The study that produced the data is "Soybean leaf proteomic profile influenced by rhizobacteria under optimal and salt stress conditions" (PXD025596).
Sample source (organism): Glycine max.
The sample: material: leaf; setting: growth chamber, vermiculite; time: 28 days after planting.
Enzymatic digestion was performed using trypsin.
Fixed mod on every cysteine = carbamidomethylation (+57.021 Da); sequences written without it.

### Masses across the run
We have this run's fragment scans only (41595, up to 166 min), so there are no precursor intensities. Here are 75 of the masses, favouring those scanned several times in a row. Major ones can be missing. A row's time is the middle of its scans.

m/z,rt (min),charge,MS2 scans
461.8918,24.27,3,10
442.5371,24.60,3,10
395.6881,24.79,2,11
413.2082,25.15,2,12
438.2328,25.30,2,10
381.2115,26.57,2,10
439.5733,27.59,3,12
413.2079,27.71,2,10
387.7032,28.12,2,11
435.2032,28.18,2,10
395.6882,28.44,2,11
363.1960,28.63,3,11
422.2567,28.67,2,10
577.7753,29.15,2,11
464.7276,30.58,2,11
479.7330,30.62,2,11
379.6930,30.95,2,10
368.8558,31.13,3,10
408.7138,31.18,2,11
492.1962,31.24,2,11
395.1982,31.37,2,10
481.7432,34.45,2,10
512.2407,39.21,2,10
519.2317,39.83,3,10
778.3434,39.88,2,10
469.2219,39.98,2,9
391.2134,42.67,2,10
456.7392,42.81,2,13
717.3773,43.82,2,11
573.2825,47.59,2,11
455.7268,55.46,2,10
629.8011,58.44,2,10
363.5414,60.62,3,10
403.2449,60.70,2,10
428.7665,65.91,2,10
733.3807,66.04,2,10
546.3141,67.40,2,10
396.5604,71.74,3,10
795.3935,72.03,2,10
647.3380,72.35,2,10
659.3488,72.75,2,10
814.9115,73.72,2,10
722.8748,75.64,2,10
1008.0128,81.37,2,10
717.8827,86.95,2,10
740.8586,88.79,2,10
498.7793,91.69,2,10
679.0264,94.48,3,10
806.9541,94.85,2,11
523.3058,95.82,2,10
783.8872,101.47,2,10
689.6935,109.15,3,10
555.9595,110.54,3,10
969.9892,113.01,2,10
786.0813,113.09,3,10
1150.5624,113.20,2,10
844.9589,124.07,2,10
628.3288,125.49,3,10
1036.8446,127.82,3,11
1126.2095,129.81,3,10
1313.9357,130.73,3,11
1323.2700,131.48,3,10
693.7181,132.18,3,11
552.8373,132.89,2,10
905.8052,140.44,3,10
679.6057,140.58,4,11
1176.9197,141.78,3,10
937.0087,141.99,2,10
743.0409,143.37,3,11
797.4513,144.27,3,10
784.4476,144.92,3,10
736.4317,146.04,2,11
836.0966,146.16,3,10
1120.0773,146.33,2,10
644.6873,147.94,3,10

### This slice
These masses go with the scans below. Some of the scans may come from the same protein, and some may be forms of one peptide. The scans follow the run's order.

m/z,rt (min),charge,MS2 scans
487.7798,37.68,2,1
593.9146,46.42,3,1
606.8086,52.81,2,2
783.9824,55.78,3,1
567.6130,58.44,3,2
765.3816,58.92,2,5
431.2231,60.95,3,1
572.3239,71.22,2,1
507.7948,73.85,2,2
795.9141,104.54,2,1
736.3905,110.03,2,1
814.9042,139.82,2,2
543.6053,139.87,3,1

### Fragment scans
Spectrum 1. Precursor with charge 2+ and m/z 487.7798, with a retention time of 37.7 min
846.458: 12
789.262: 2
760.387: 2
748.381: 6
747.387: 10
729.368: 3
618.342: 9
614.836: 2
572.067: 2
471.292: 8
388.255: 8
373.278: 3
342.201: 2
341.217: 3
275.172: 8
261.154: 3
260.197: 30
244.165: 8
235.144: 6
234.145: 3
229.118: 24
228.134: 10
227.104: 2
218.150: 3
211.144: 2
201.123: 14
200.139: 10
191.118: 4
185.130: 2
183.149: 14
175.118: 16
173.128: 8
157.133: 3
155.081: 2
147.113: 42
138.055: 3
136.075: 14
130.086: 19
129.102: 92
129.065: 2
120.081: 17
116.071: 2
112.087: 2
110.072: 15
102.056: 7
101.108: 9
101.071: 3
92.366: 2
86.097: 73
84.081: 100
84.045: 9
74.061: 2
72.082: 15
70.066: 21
Annotated peaks:
* 147.113 = y1 +K
* 218.150 = y2 +A
* 275.172 = y3 +G
* 388.255 = y4 +L
* 618.342 = y6 +TE
* 747.387 = y7 +E
* 846.458 = y8 +V
* 129.102 = y1-H2O
* 130.086 = y1-NH3
* 200.139 = y2-H2O
* 201.123 = y2-NH3
* 211.144 = b2-NH3
* 101.108 = a1
* 72.082 = immonium V
* 74.061 = immonium T
* 84.045 = immonium E-H2O
* 84.081 = immonium K-NH3
* 86.097 = immonium L/I
* 102.056 = immonium E
Best hit: KVETELGAK
How sure: 0.99
Protein: Succinate dehydrogenase subunit 5, mitochondrial (LOC100527668, I1M8K9)

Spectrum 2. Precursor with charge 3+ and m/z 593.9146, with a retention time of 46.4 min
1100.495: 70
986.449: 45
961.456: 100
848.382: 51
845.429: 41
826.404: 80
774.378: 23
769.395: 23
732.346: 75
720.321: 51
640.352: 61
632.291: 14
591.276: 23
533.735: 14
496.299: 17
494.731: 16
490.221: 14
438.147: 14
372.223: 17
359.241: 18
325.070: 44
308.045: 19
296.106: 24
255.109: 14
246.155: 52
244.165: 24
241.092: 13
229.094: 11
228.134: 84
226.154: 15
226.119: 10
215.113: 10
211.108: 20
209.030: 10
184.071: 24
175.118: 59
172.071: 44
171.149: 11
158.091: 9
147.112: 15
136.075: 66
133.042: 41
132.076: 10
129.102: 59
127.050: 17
Annotated peaks:
* 175.118 = y1 +R
* 246.155 = y2 +A
* 359.241 = y3 +L
* 496.299 = y4 +H
* 640.352 = y6 +SG
* 769.395 = y7 +E
* 826.404 = y8 +G
* 986.449 = y9 +C
* 1100.495 = y10 +N
* 172.071 = b3 +GGG
* 229.094 = b4 +G
* 158.091 = y1-NH3
* 438.147 = internal-CYN
* 133.042 = immonium C(cam)
* 136.075 = immonium Y
Best hit: GGGGGACYNCGESGHLAR
How sure: 0.99
Protein: Uncharacterized protein (LOC100795875, I1LPN7)

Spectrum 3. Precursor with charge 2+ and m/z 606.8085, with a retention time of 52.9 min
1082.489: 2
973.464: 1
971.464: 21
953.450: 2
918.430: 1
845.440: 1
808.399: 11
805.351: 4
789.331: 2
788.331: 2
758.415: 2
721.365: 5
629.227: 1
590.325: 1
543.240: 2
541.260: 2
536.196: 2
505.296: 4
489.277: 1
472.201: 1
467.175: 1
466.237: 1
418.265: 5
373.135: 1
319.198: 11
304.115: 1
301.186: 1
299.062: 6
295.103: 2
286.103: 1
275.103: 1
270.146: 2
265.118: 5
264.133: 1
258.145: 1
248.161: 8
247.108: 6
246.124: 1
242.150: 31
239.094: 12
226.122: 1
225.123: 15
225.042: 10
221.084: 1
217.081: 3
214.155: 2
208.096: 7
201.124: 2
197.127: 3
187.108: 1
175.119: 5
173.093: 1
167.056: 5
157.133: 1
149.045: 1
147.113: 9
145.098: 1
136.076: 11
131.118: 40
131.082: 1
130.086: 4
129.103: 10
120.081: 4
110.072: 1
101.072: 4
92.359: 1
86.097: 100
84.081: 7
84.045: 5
Annotated peaks:
* 147.113 = y1 +K
* 248.161 = y2 +T
* 319.198 = y3 +A
* 418.265 = y4 +V
* 505.296 = y5 +S
* 721.365 = y7 +DT
* 808.399 = y8 +S
* 971.464 = y9 +Y
* 242.150 = b2 +LQ
* 129.103 = y1-H2O
* 130.086 = y1-NH3
* 301.186 = y3-H2O
* 953.450 = y9-H2O
* 1082.489 = y10-NH3
* 541.260 = y10-H2O 2+
* 225.123 = b2-NH3
* 214.155 = a2
* 145.098 = internal-AT-CO
* 173.093 = internal-AT
* 187.108 = internal-SV
* 217.081 = internal-DT
* 258.145 = internal-SVA
* 286.103 = internal-SDT-H2O
* 304.115 = internal-SDT
* 467.175 = internal-YSDT
* 84.045 = immonium Q-NH3
* 84.081 = immonium K-NH3
* 86.097 = immonium L/I
* 101.072 = immonium Q
* 136.076 = immonium Y
Best hit: LQYSDTSVATK
How sure: 0.99
Protein: ubiquitinyl hydrolase 1 (LOC100800328, A0A0R0GKM7)

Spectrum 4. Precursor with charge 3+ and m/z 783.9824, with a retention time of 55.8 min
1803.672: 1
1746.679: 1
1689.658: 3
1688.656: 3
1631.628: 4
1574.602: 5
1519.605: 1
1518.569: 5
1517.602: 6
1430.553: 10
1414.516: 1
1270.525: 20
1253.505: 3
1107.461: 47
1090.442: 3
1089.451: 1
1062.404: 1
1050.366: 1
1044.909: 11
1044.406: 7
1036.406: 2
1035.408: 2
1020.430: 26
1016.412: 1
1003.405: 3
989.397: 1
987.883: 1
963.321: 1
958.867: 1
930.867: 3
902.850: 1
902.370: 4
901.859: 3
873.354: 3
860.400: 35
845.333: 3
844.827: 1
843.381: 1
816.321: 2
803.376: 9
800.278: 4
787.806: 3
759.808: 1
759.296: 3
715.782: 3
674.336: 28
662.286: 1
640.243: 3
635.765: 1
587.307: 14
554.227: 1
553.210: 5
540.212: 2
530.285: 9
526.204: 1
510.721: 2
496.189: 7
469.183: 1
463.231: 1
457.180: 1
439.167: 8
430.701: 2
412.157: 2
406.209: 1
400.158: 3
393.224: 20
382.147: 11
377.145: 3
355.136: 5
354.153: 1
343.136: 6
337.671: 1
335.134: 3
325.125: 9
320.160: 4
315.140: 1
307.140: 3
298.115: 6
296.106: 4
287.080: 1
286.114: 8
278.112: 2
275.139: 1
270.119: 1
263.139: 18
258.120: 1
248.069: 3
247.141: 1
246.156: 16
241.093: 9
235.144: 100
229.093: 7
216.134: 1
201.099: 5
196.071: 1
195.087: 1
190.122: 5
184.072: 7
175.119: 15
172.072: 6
Annotated peaks:
* 175.119 = y1 +R
* 246.156 = y2 +A
* 393.224 = y3 +F
* 530.285 = y4 +H
* 587.307 = y5 +G
* 674.336 = y6 +S
* 337.671 = y6 2+
* 803.376 = y7 +E
* 860.400 = y8 +G
* 430.701 = y8 2+
* 1020.430 = y9 +C
* 510.721 = y9 2+
* 1107.461 = y10 +S
* 554.227 = y10 2+
* 1270.525 = y11 +Y
* 635.765 = y11 2+
* 1430.553 = y12 +C
* 715.782 = y12 2+
* 1517.602 = y13 +S
* 759.296 = y13 2+
* 1574.602 = y14 +G
* 787.806 = y14 2+
* 1631.628 = y15 +G
* 816.321 = y15 2+
* 1688.656 = y16 +G
* 844.827 = y16 2+
* 901.859 = y18 2+ +GG
* 958.867 = y20 2+ +GG
* 1044.406 = y23 2+ +GGG
* 263.139 = b2 +YV
* 320.160 = b3 +G
* 662.286 = b9
* 843.381 = y8-NH3
* 1003.405 = y9-NH3
* 1089.451 = y10-H2O
* 1090.442 = y10-NH3
* 1253.505 = y11-NH3
* 1035.408 = y23-H2O 2+
* 902.370 = b13-H2O
* 1062.404 = b14-H2O
* 235.144 = a2
* 172.072 = internal-GGG
* 195.087 = internal-GH
* 229.093 = internal-GGGG
* 248.069 = internal-SC
* 1044.909 = y23 2+ 13C
* 1689.658 = y16 13C
Best hit: YVGGGGGGGGGGSCYSCGESGHFAR
How sure: 0.99
Protein: Uncharacterized protein (LOC100795875, I1LPN7)

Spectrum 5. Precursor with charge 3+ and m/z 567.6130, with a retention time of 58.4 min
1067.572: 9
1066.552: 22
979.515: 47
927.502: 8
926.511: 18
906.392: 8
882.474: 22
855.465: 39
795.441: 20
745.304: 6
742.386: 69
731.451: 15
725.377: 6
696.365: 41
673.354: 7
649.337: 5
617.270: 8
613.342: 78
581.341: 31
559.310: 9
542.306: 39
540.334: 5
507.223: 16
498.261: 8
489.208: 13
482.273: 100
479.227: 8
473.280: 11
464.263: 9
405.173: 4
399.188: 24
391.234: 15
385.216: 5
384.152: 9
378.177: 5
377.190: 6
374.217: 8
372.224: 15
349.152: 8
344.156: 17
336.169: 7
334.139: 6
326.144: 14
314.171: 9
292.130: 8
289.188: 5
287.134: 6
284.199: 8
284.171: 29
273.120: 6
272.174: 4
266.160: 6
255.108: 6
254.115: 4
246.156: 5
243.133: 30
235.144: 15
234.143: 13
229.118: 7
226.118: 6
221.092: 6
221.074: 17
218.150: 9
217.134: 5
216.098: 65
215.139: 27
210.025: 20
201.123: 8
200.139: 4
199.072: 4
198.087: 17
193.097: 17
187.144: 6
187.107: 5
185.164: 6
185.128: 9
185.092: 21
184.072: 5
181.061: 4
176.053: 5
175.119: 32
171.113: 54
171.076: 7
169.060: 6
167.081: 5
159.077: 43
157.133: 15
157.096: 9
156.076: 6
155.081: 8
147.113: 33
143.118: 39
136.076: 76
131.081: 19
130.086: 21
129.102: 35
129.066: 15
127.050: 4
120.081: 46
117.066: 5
Annotated peaks:
* 147.113 = y1 +K
* 284.171 = y2 +H
* 385.216 = y3 +T
* 482.273 = y4 +P
* 581.341 = y5 +V
* 696.365 = y6 +D
* 795.441 = y7 +V
* 882.474 = y8 +S
* 979.515 = y9 +P
* 1066.552 = y10 +S
* 159.077 = b2 +TG
* 216.098 = b3 +G
* 287.134 = b4 +A
* 344.156 = b5 +G
* 507.223 = b6 +Y
* 906.392 = b10
* 129.102 = y1-H2O
* 130.086 = y1-NH3
* 266.160 = y2-H2O
* 464.263 = y4-H2O
* 198.087 = b3-H2O
* 326.144 = b5-H2O
* 489.208 = b6-H2O
* 617.270 = b7-H2O
* 131.081 = a2
* 479.227 = a6
* 292.130 = internal-AGY
* 314.171 = internal-VDV
* 336.169 = internal-PTH
* 349.152 = internal-GYQ
* 399.188 = internal-PSVD
* 136.076 = immonium Y
Best hit: TGGAGYQSPSVDVPTHK
How sure: 0.99
Protein: Ferredoxin (GLYMA_05G112100, A0A0R0JTR0)

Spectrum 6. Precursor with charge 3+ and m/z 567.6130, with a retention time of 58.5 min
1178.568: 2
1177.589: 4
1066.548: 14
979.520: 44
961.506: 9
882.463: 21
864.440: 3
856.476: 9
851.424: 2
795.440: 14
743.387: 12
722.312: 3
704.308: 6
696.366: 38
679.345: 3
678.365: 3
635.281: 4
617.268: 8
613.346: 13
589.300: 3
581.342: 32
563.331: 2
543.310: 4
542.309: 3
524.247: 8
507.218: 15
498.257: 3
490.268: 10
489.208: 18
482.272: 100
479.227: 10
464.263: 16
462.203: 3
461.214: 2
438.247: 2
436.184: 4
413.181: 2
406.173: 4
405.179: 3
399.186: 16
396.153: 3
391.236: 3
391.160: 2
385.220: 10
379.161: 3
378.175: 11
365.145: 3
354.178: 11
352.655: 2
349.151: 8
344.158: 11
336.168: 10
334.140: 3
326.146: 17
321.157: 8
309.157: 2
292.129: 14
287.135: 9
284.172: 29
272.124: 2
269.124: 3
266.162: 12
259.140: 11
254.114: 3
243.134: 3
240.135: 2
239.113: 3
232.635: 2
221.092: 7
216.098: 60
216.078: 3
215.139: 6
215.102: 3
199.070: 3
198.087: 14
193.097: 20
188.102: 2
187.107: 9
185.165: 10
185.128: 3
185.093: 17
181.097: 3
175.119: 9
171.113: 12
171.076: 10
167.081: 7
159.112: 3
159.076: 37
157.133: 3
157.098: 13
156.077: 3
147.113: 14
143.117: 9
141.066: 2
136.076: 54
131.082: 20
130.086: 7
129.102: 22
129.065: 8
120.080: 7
The same precursor as scan 5 and at about the same time. The peaks in common include that scan's y3, y4, y5, y6, y7, y8, y9 and y10.
Annotated peaks:
* 147.113 = y1 +K
* 284.172 = y2 +H
* 385.220 = y3 +T
* 482.272 = y4 +P
* 581.342 = y5 +V
* 696.366 = y6 +D
* 795.440 = y7 +V
* 882.463 = y8 +S
* 979.520 = y9 +P
* 490.268 = y9 2+
* 1066.548 = y10 +S
* 679.345 = y12 2+ +YQ
* 159.076 = b2 +TG
* 216.098 = b3 +G
* 287.135 = b4 +A
* 344.158 = b5 +G
* 507.218 = b6 +Y
* 635.281 = b7 +Q
* 722.312 = b8 +S
* 129.102 = y1-H2O
* 130.086 = y1-NH3
* 266.162 = y2-H2O
* 464.263 = y4-H2O
* 232.635 = y4-H2O 2+
* 563.331 = y5-H2O
* 678.365 = y6-H2O
* 961.506 = y9-H2O
* 1177.589 = y11-NH3
* 589.300 = y11-NH3 2+
* 141.066 = b2-H2O
* 198.087 = b3-H2O
* 269.124 = b4-H2O
* 326.146 = b5-H2O
* 489.208 = b6-H2O
* 617.268 = b7-H2O
* 704.308 = b8-H2O
* 131.082 = a2
* 188.102 = a3
* 259.140 = a4
* 479.227 = a6
* 129.065 = internal-GA
* 157.098 = internal-SP-CO
* 159.112 = internal-SV-CO
* 167.081 = internal-SP-H2O
* 185.093 = internal-SP
* 187.107 = internal-SV
* 193.097 = internal-GY-CO
* 215.102 = internal-VD
* 221.092 = internal-GY
* 239.113 = internal-TH
* 254.114 = internal-SPS-H2O
* 272.124 = internal-SPS
* 292.129 = internal-YQ
* 336.168 = internal-PTH
* 349.151 = internal-GYQ
* 379.161 = internal-YQS
* 399.186 = internal-PSVD
* 436.184 = internal-GYQS
* 498.257 = internal-PSVDV
* 136.076 = immonium Y
Best hit: TGGAGYQSPSVDVPTHK
How sure: 0.99
Protein: Ferredoxin (GLYMA_05G112100, A0A0R0JTR0)

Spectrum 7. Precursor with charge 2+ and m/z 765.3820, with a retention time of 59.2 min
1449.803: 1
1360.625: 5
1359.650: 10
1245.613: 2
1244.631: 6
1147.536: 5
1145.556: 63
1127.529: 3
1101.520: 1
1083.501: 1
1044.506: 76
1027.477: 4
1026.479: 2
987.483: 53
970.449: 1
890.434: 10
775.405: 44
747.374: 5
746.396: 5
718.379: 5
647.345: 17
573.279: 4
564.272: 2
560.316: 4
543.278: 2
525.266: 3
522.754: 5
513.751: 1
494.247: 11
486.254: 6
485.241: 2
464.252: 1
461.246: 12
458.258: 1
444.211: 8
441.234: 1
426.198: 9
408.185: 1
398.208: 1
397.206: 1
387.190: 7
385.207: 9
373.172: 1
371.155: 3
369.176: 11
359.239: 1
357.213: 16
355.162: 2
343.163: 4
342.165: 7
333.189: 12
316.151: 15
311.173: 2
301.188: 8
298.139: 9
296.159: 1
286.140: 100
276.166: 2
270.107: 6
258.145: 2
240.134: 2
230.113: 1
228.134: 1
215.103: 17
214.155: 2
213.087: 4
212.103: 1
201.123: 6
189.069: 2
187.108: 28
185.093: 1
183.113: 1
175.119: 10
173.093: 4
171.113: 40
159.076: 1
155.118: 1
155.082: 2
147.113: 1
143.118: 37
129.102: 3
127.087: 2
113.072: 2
Annotated peaks:
* 175.119 = y1 +R
* 276.166 = y2 +T
* 333.189 = y3 +G
* 461.246 = y4 +Q
* 560.316 = y5 +V
* 647.345 = y6 +S
* 718.379 = y7 +A
* 775.405 = y8 +G
* 890.434 = y9 +D
* 987.483 = y10 +P
* 494.247 = y10 2+
* 1044.506 = y11 +G
* 522.754 = y11 2+
* 1145.556 = y12 +T
* 573.279 = y12 2+
* 1244.631 = y13 +V
* 1359.650 = y14 +D
* 171.113 = b2 +AV
* 286.140 = b3 +D
* 385.207 = b4 +V
* 486.254 = b5 +T
* 543.278 = b6 +G
* 970.449 = b11
* 485.241 = y10-H2O 2+
* 1027.477 = y11-NH3
* 513.751 = y11-H2O 2+
* 564.272 = y12-H2O 2+
* 525.266 = b6-H2O
* 143.118 = a2
* 258.145 = a3
* 357.213 = a4
* 458.258 = a5
* 127.087 = internal-GP-CO
* 155.082 = internal-GP
* 159.076 = internal-TG
* 183.113 = internal-VT-H2O
* 185.093 = internal-PD-CO
* 187.108 = internal-SV
* 201.123 = internal-VT
* 213.087 = internal-PD
* 215.103 = internal-VD
* 228.134 = internal-VQ
* 270.107 = internal-GPD
* 298.139 = internal-DVT-H2O
* 316.151 = internal-DVT
* 371.155 = internal-TGPD
* 373.172 = internal-DVTG
Best hit: AVDVTGPDGASVQGTR
How sure: 0.99
Protein: Uncharacterized protein (LOC100795875, I1LPN7)

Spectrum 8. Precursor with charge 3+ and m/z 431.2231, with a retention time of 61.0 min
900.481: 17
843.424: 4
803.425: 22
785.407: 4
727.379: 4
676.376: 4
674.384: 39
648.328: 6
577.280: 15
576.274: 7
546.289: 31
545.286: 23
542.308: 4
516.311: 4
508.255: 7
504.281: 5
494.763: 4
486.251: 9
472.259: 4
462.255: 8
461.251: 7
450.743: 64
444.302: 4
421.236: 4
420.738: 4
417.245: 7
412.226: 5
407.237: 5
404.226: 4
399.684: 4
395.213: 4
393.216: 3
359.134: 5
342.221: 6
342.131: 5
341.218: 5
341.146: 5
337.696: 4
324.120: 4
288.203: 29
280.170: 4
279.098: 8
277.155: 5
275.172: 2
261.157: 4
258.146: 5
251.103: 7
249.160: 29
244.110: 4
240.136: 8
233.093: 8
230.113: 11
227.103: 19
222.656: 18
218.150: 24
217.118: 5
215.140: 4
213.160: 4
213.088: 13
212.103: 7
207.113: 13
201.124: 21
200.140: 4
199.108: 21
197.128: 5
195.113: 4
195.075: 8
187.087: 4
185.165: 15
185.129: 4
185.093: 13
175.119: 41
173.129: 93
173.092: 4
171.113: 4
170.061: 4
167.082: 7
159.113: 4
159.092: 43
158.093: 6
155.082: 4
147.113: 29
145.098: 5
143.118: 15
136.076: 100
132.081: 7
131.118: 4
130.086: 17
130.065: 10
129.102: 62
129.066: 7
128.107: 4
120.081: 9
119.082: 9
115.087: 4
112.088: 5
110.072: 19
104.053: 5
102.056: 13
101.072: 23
Annotated peaks:
* 175.119 = y1 +R
* 288.203 = y2 +L
* 417.245 = y3 +E
* 546.289 = y4 +E
* 674.384 = y5 +K
* 337.696 = y5 2+
* 803.425 = y6 +E
* 900.481 = y7 +P
* 450.743 = y7 2+
* 508.255 = y8 2+ +D
* 277.155 = b2 +LY
* 158.093 = y1-NH3
* 393.216 = y6-H2O 2+
* 249.160 = a2
* 324.120 = internal-DPE-H2O
* 342.131 = internal-DPE
* 102.056 = immonium E
* 112.088 = immonium R-NH3
* 136.076 = immonium Y
Best hit: LYDPEKEELR
How sure: 0.99
Protein: ubiquitinyl hydrolase 1 (LOC100800328, A0A0R0GKM7)

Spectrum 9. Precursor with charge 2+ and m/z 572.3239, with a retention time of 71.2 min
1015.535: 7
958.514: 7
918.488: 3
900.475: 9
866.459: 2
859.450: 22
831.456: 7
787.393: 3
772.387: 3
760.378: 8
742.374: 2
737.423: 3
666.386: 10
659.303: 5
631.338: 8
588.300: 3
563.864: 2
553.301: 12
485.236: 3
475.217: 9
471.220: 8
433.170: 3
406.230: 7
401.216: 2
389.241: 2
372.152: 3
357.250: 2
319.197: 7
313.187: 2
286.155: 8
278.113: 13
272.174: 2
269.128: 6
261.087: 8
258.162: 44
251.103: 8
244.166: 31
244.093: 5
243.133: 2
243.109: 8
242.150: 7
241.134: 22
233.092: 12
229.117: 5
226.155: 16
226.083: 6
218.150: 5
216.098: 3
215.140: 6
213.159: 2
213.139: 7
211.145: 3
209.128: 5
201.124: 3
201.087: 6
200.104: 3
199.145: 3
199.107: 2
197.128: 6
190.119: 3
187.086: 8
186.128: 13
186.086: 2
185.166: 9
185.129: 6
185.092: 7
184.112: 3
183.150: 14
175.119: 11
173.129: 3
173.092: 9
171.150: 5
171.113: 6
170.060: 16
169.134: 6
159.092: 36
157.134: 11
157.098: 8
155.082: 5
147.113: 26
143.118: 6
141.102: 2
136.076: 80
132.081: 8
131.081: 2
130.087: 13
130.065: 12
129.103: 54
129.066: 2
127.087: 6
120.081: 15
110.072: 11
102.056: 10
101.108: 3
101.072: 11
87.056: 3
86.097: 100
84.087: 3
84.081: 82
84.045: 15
Annotated peaks:
* 147.113 = y1 +K
* 244.166 = y2 +P
* 357.250 = y3 +L
* 831.456 = y7
* 918.488 = y8 +S
* 1015.535 = y9 +P
* 226.155 = b2 +KP
* 313.187 = b3 +S
* 787.393 = b7
* 900.475 = b8 +L
* 129.103 = y1-H2O
* 130.087 = y1-NH3
* 209.128 = b2-NH3
* 101.108 = a1
* 475.217 = internal-PTFE
* 588.300 = internal-PTFEL
* 659.303 = internal-PSPTFE
* 84.045 = immonium E-H2O
* 84.081 = immonium K-NH3
* 86.097 = immonium L/I
* 102.056 = immonium E
* 120.081 = immonium F
Best hit: KPSPTFELPK
How sure: 0.99
Protein: NAD(P)H-quinone oxidoreductase subunit H, chloroplastic (ndhH, Q2PMN8)

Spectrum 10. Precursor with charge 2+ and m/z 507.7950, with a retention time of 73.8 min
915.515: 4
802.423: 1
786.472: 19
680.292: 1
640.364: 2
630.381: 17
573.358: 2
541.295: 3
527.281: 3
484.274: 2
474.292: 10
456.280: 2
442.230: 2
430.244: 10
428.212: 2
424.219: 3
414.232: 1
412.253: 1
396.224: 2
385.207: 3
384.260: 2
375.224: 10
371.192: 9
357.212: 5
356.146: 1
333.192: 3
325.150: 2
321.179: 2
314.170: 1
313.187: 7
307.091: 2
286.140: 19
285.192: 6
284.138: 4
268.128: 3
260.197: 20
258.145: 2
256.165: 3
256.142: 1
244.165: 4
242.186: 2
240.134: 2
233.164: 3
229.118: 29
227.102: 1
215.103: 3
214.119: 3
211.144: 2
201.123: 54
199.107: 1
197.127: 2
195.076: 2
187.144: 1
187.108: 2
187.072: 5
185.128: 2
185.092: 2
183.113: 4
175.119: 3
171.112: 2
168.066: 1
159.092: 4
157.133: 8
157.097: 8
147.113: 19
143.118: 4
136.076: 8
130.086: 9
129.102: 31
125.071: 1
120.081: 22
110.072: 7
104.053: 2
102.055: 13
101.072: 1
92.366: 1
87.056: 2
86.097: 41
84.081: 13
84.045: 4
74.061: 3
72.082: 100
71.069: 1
Annotated peaks:
* 147.113 = y1 +K
* 260.197 = y2 +I
* 375.224 = y3 +D
* 474.292 = y4 +V
* 573.358 = y5 +V
* 630.381 = y6 +G
* 786.472 = y8 +GV
* 915.515 = y9 +E
* 229.118 = b2 +VE
* 286.140 = b3 +G
* 385.207 = b4 +V
* 442.230 = b5 +G
* 541.295 = b6 +V
* 640.364 = b7 +V
* 129.102 = y1-H2O
* 130.086 = y1-NH3
* 242.186 = y2-H2O
* 357.212 = y3-H2O
* 456.280 = y4-H2O
* 268.128 = b3-H2O
* 424.219 = b5-H2O
* 201.123 = a2
* 258.145 = a3
* 414.232 = a5
* 157.097 = internal-GV
* 187.072 = internal-EG
* 187.108 = internal-VD-CO
* 214.119 = internal-GVG
* 215.103 = internal-VD
* 256.165 = internal-VGV
* 313.187 = internal-GVGV
* 314.170 = internal-VVD
* 371.192 = internal-GVVD
* 72.082 = immonium V
* 84.045 = immonium E-H2O
* 84.081 = immonium K-NH3
* 86.097 = immonium L/I
* 102.055 = immonium E
Best hit: VEGVGVVDIK
How sure: 0.99
Protein: NAD(P)H-quinone oxidoreductase subunit H, chloroplastic (ndhH, Q2PMN8)

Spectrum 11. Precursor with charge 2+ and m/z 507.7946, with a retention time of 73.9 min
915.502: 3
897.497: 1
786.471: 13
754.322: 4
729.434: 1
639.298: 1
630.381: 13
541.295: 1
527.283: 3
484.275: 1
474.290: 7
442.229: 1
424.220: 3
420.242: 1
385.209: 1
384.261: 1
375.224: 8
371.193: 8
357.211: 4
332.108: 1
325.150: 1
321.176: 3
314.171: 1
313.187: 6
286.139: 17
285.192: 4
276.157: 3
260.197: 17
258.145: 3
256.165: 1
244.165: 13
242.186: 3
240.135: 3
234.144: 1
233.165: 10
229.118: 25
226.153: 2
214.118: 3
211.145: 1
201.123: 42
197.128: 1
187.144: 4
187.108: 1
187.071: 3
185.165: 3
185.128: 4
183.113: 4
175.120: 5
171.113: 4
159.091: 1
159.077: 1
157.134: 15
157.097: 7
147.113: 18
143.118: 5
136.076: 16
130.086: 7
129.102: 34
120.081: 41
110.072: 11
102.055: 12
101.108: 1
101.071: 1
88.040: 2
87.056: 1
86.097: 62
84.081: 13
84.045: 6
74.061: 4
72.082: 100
Same precursor as scan 10 and at about the same time. Recurring here: that scan's b5, b6, y1, y2, y3, y4, y6 and y8.
Annotated peaks:
* 147.113 = y1 +K
* 260.197 = y2 +I
* 375.224 = y3 +D
* 474.290 = y4 +V
* 630.381 = y6 +GV
* 786.471 = y8 +GV
* 229.118 = b2 +VE
* 286.139 = b3 +G
* 385.209 = b4 +V
* 442.229 = b5 +G
* 541.295 = b6 +V
* 129.102 = y1-H2O
* 130.086 = y1-NH3
* 242.186 = y2-H2O
* 357.211 = y3-H2O
* 897.497 = y9-H2O
* 424.220 = b5-H2O
* 201.123 = a2
* 258.145 = a3
* 157.097 = internal-GV
* 159.077 = internal-EG-CO
* 187.071 = internal-EG
* 214.118 = internal-GVG
* 256.165 = internal-VGV
* 313.187 = internal-GVGV
* 314.171 = internal-VVD
* 371.193 = internal-GVVD
* 72.082 = immonium V
* 84.045 = immonium E-H2O
* 84.081 = immonium K-NH3
* 86.097 = immonium L/I
* 88.040 = immonium D
* 101.108 = immonium K
* 102.055 = immonium E
Best hit: VEGVGVVDIK
How sure: 0.99
Protein: NAD(P)H-quinone oxidoreductase subunit H, chloroplastic (ndhH, Q2PMN8)

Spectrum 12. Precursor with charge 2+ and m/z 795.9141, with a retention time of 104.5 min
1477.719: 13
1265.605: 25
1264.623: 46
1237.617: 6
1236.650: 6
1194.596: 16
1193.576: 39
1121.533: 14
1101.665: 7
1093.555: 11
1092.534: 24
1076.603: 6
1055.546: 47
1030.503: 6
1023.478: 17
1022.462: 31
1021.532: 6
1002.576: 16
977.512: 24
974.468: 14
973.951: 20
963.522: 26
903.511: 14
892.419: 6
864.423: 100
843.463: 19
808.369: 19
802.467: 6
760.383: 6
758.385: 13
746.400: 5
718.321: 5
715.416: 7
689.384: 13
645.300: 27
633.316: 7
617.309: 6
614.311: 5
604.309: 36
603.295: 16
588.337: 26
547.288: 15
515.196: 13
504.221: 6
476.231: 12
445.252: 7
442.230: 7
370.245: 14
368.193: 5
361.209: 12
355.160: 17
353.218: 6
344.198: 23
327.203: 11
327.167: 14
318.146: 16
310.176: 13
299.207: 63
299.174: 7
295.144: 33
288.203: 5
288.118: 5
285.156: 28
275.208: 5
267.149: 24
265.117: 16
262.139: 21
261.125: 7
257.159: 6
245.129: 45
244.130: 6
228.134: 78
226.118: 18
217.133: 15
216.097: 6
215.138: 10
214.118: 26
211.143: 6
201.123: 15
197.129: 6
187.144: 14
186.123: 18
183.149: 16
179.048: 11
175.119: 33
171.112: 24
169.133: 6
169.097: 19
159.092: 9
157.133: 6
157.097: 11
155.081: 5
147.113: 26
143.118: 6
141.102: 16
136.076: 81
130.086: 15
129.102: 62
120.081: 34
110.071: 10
Annotated peaks:
* 147.113 = y1 +K
* 262.139 = y2 +D
* 361.209 = y3 +V
* 547.288 = y4 +W
* 604.309 = y5 +G
* 864.423 = y7 +PY
* 977.512 = y8 +L
* 1092.534 = y9 +D
* 1193.576 = y10 +T
* 1264.623 = y11 +A
* 1477.719 = y14 +GGV
* 171.112 = b2 +IG
* 228.134 = b3 +G
* 327.203 = b4 +V
* 614.311 = b7 +ATD
* 129.102 = y1-H2O
* 130.086 = y1-NH3
* 244.130 = y2-H2O
* 143.118 = a2
* 299.207 = a4
* 214.118 = internal-GGV
* 285.156 = internal-GGVA
* 288.118 = internal-ATD
* 318.146 = internal-PYG
* 504.221 = internal-PYGW
* 603.295 = internal-PYGWV
* 718.321 = internal-PYGWVD
* 136.076 = immonium Y
* 159.092 = immonium W
Best hit: IGGVATDLPYGWVDK
How sure: 0.99
Protein: NAD(P)H-quinone oxidoreductase subunit H, chloroplastic (ndhH, Q2PMN8)

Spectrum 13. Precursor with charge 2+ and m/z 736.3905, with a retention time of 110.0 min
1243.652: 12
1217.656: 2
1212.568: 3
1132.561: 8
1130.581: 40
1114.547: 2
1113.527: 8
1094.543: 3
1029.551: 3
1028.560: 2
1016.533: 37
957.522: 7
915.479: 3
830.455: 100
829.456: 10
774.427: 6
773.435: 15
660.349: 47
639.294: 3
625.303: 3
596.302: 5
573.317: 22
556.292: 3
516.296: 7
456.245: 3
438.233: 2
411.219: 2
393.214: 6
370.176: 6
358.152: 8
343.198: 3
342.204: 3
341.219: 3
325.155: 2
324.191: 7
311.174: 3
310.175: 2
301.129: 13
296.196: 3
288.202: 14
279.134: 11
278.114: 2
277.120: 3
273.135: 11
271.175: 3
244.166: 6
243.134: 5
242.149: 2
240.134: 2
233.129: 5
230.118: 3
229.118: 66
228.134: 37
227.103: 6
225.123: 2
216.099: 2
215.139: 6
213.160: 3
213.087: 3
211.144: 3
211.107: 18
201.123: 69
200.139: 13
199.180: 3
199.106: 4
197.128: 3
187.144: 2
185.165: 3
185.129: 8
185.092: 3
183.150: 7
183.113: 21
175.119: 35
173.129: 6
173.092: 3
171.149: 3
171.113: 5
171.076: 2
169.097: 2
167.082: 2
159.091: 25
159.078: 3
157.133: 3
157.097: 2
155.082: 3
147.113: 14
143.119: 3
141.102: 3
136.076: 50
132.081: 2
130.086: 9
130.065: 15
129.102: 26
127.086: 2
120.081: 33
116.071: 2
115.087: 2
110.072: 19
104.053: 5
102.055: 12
Annotated peaks:
* 175.119 = y1 +R
* 288.202 = y2 +L
* 516.296 = y4 +PM
* 573.317 = y5 +G
* 660.349 = y6 +S
* 773.435 = y7 +L
* 830.455 = y8 +G
* 1016.533 = y9 +W
* 1130.581 = y10 +N
* 1243.652 = y11 +I
* 229.118 = b2 +EV
* 342.204 = b3 +I
* 456.245 = b4 +N
* 271.175 = y2-NH3
* 556.292 = y5-NH3
* 211.107 = b2-H2O
* 324.191 = b3-H2O
* 438.233 = b4-H2O
* 625.303 = b5-NH3
* 102.055 = a1
* 201.123 = a2
* 127.086 = internal-GP-CO
* 143.119 = internal-GL-CO
* 155.082 = internal-GP
* 171.113 = internal-GL
* 185.165 = internal-VI-CO
* 200.139 = internal-IN-CO
* 213.160 = internal-VI
* 228.134 = internal-IN
* 273.135 = internal-NW-CO
* 301.129 = internal-NW
* 358.152 = internal-NWG
* 104.053 = immonium M
* 159.091 = immonium W
Best hit: EVINWGLSGPMLR
How sure: 0.99
Protein: NAD(P)H-quinone oxidoreductase subunit H, chloroplastic (ndhH, Q2PMN8)

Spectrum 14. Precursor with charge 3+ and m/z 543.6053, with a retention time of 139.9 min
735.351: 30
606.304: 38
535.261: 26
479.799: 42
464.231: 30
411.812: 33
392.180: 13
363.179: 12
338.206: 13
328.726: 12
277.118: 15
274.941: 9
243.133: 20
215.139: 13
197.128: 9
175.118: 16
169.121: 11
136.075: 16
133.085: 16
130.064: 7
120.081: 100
Annotated peaks:
* 175.118 = y1 +R
* 363.179 = y3 +GM
* 464.231 = y4 +T
* 535.261 = y5 +A
* 606.304 = y6 +A
* 735.351 = y7 +E
* 243.133 = b2 +EL
* 338.206 = b3-H2O
* 215.139 = a2
* 277.118 = internal-FE
* 392.180 = internal-IYD
* 120.081 = immonium F
* 136.075 = immonium Y
Best hit: ELIYDLFEAATGMR
How sure: 0.99
Protein: NAD(P)H-quinone oxidoreductase subunit H, chloroplastic (ndhH, Q2PMN8)

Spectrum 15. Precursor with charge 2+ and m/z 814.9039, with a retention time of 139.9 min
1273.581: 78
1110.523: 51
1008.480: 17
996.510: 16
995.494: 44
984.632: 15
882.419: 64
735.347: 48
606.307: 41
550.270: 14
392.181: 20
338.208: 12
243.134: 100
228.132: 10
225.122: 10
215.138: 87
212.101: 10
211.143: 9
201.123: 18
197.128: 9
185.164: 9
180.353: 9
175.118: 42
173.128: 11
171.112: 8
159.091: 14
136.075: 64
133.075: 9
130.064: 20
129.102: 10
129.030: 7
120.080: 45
Same neutral mass as scan 14, in a different charge state and at about the same time. The peaks in common include scan 14's b2, y1, y6 and y7.
Annotated peaks:
* 175.118 = y1 +R
* 606.307 = y6
* 735.347 = y7 +E
* 882.419 = y8 +F
* 995.494 = y9 +L
* 1110.523 = y10 +D
* 1273.581 = y11 +Y
* 243.134 = b2 +EL
* 225.122 = b2-H2O
* 338.208 = b3-H2O
* 215.138 = a2
* 392.181 = internal-IYD
* 120.080 = immonium F
* 136.075 = immonium Y
Best hit: ELIYDLFEAATGMR
How sure: 0.99
Protein: NAD(P)H-quinone oxidoreductase subunit H, chloroplastic (ndhH, Q2PMN8)

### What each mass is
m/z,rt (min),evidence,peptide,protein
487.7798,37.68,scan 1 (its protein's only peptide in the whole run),KVETELGAK,"Succinate dehydrogenase subunit 5, mitochondrial (I1M8K9) (rests on one peptide)"
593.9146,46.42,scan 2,GGGGGACYNCGESGHLAR,Uncharacterized protein (I1LPN7)
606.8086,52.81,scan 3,LQYSDTSVATK,ubiquitinyl hydrolase 1 (A0A0R0GKM7)
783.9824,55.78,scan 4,YVGGGGGGGGGGSCYSCGESGHFAR,Uncharacterized protein (I1LPN7)
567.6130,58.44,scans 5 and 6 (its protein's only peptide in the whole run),TGGAGYQSPSVDVPTHK,Ferredoxin (A0A0R0JTR0) (rests on one peptide)
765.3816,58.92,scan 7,AVDVTGPDGASVQGTR,Uncharacterized protein (I1LPN7)
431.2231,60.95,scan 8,LYDPEKEELR,ubiquitinyl hydrolase 1 (A0A0R0GKM7)
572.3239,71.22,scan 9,KPSPTFELPK,ndhH
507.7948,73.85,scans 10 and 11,VEGVGVVDIK,ndhH
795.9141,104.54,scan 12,IGGVATDLPYGWVDK,ndhH
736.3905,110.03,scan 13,EVINWGLSGPMLR,ndhH
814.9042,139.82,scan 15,ELIYDLFEAATGMR,ndhH
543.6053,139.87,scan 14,ELIYDLFEAATGMR,ndhH

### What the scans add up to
- Scans 2, 4 and 7: 3 peptides of Uncharacterized protein (LOC100795875, I1LPN7). These scans cover residues 65-80, 124-141 and 169-193 of its 200 residues.
- Scans 3 and 8: 2 peptides of ubiquitinyl hydrolase 1 (LOC100800328, A0A0R0GKM7). These scans cover residues 254-264 and 699-708 of its 1118 residues.
- Scans 9, 10, 11, 12, 13, 14 and 15: 5 peptides of NAD(P)H-quinone oxidoreductase subunit H, chloroplastic (ndhH, Q2PMN8). These scans cover residues 139-152, 160-174, 203-225 and 314-323 of its 393 residues.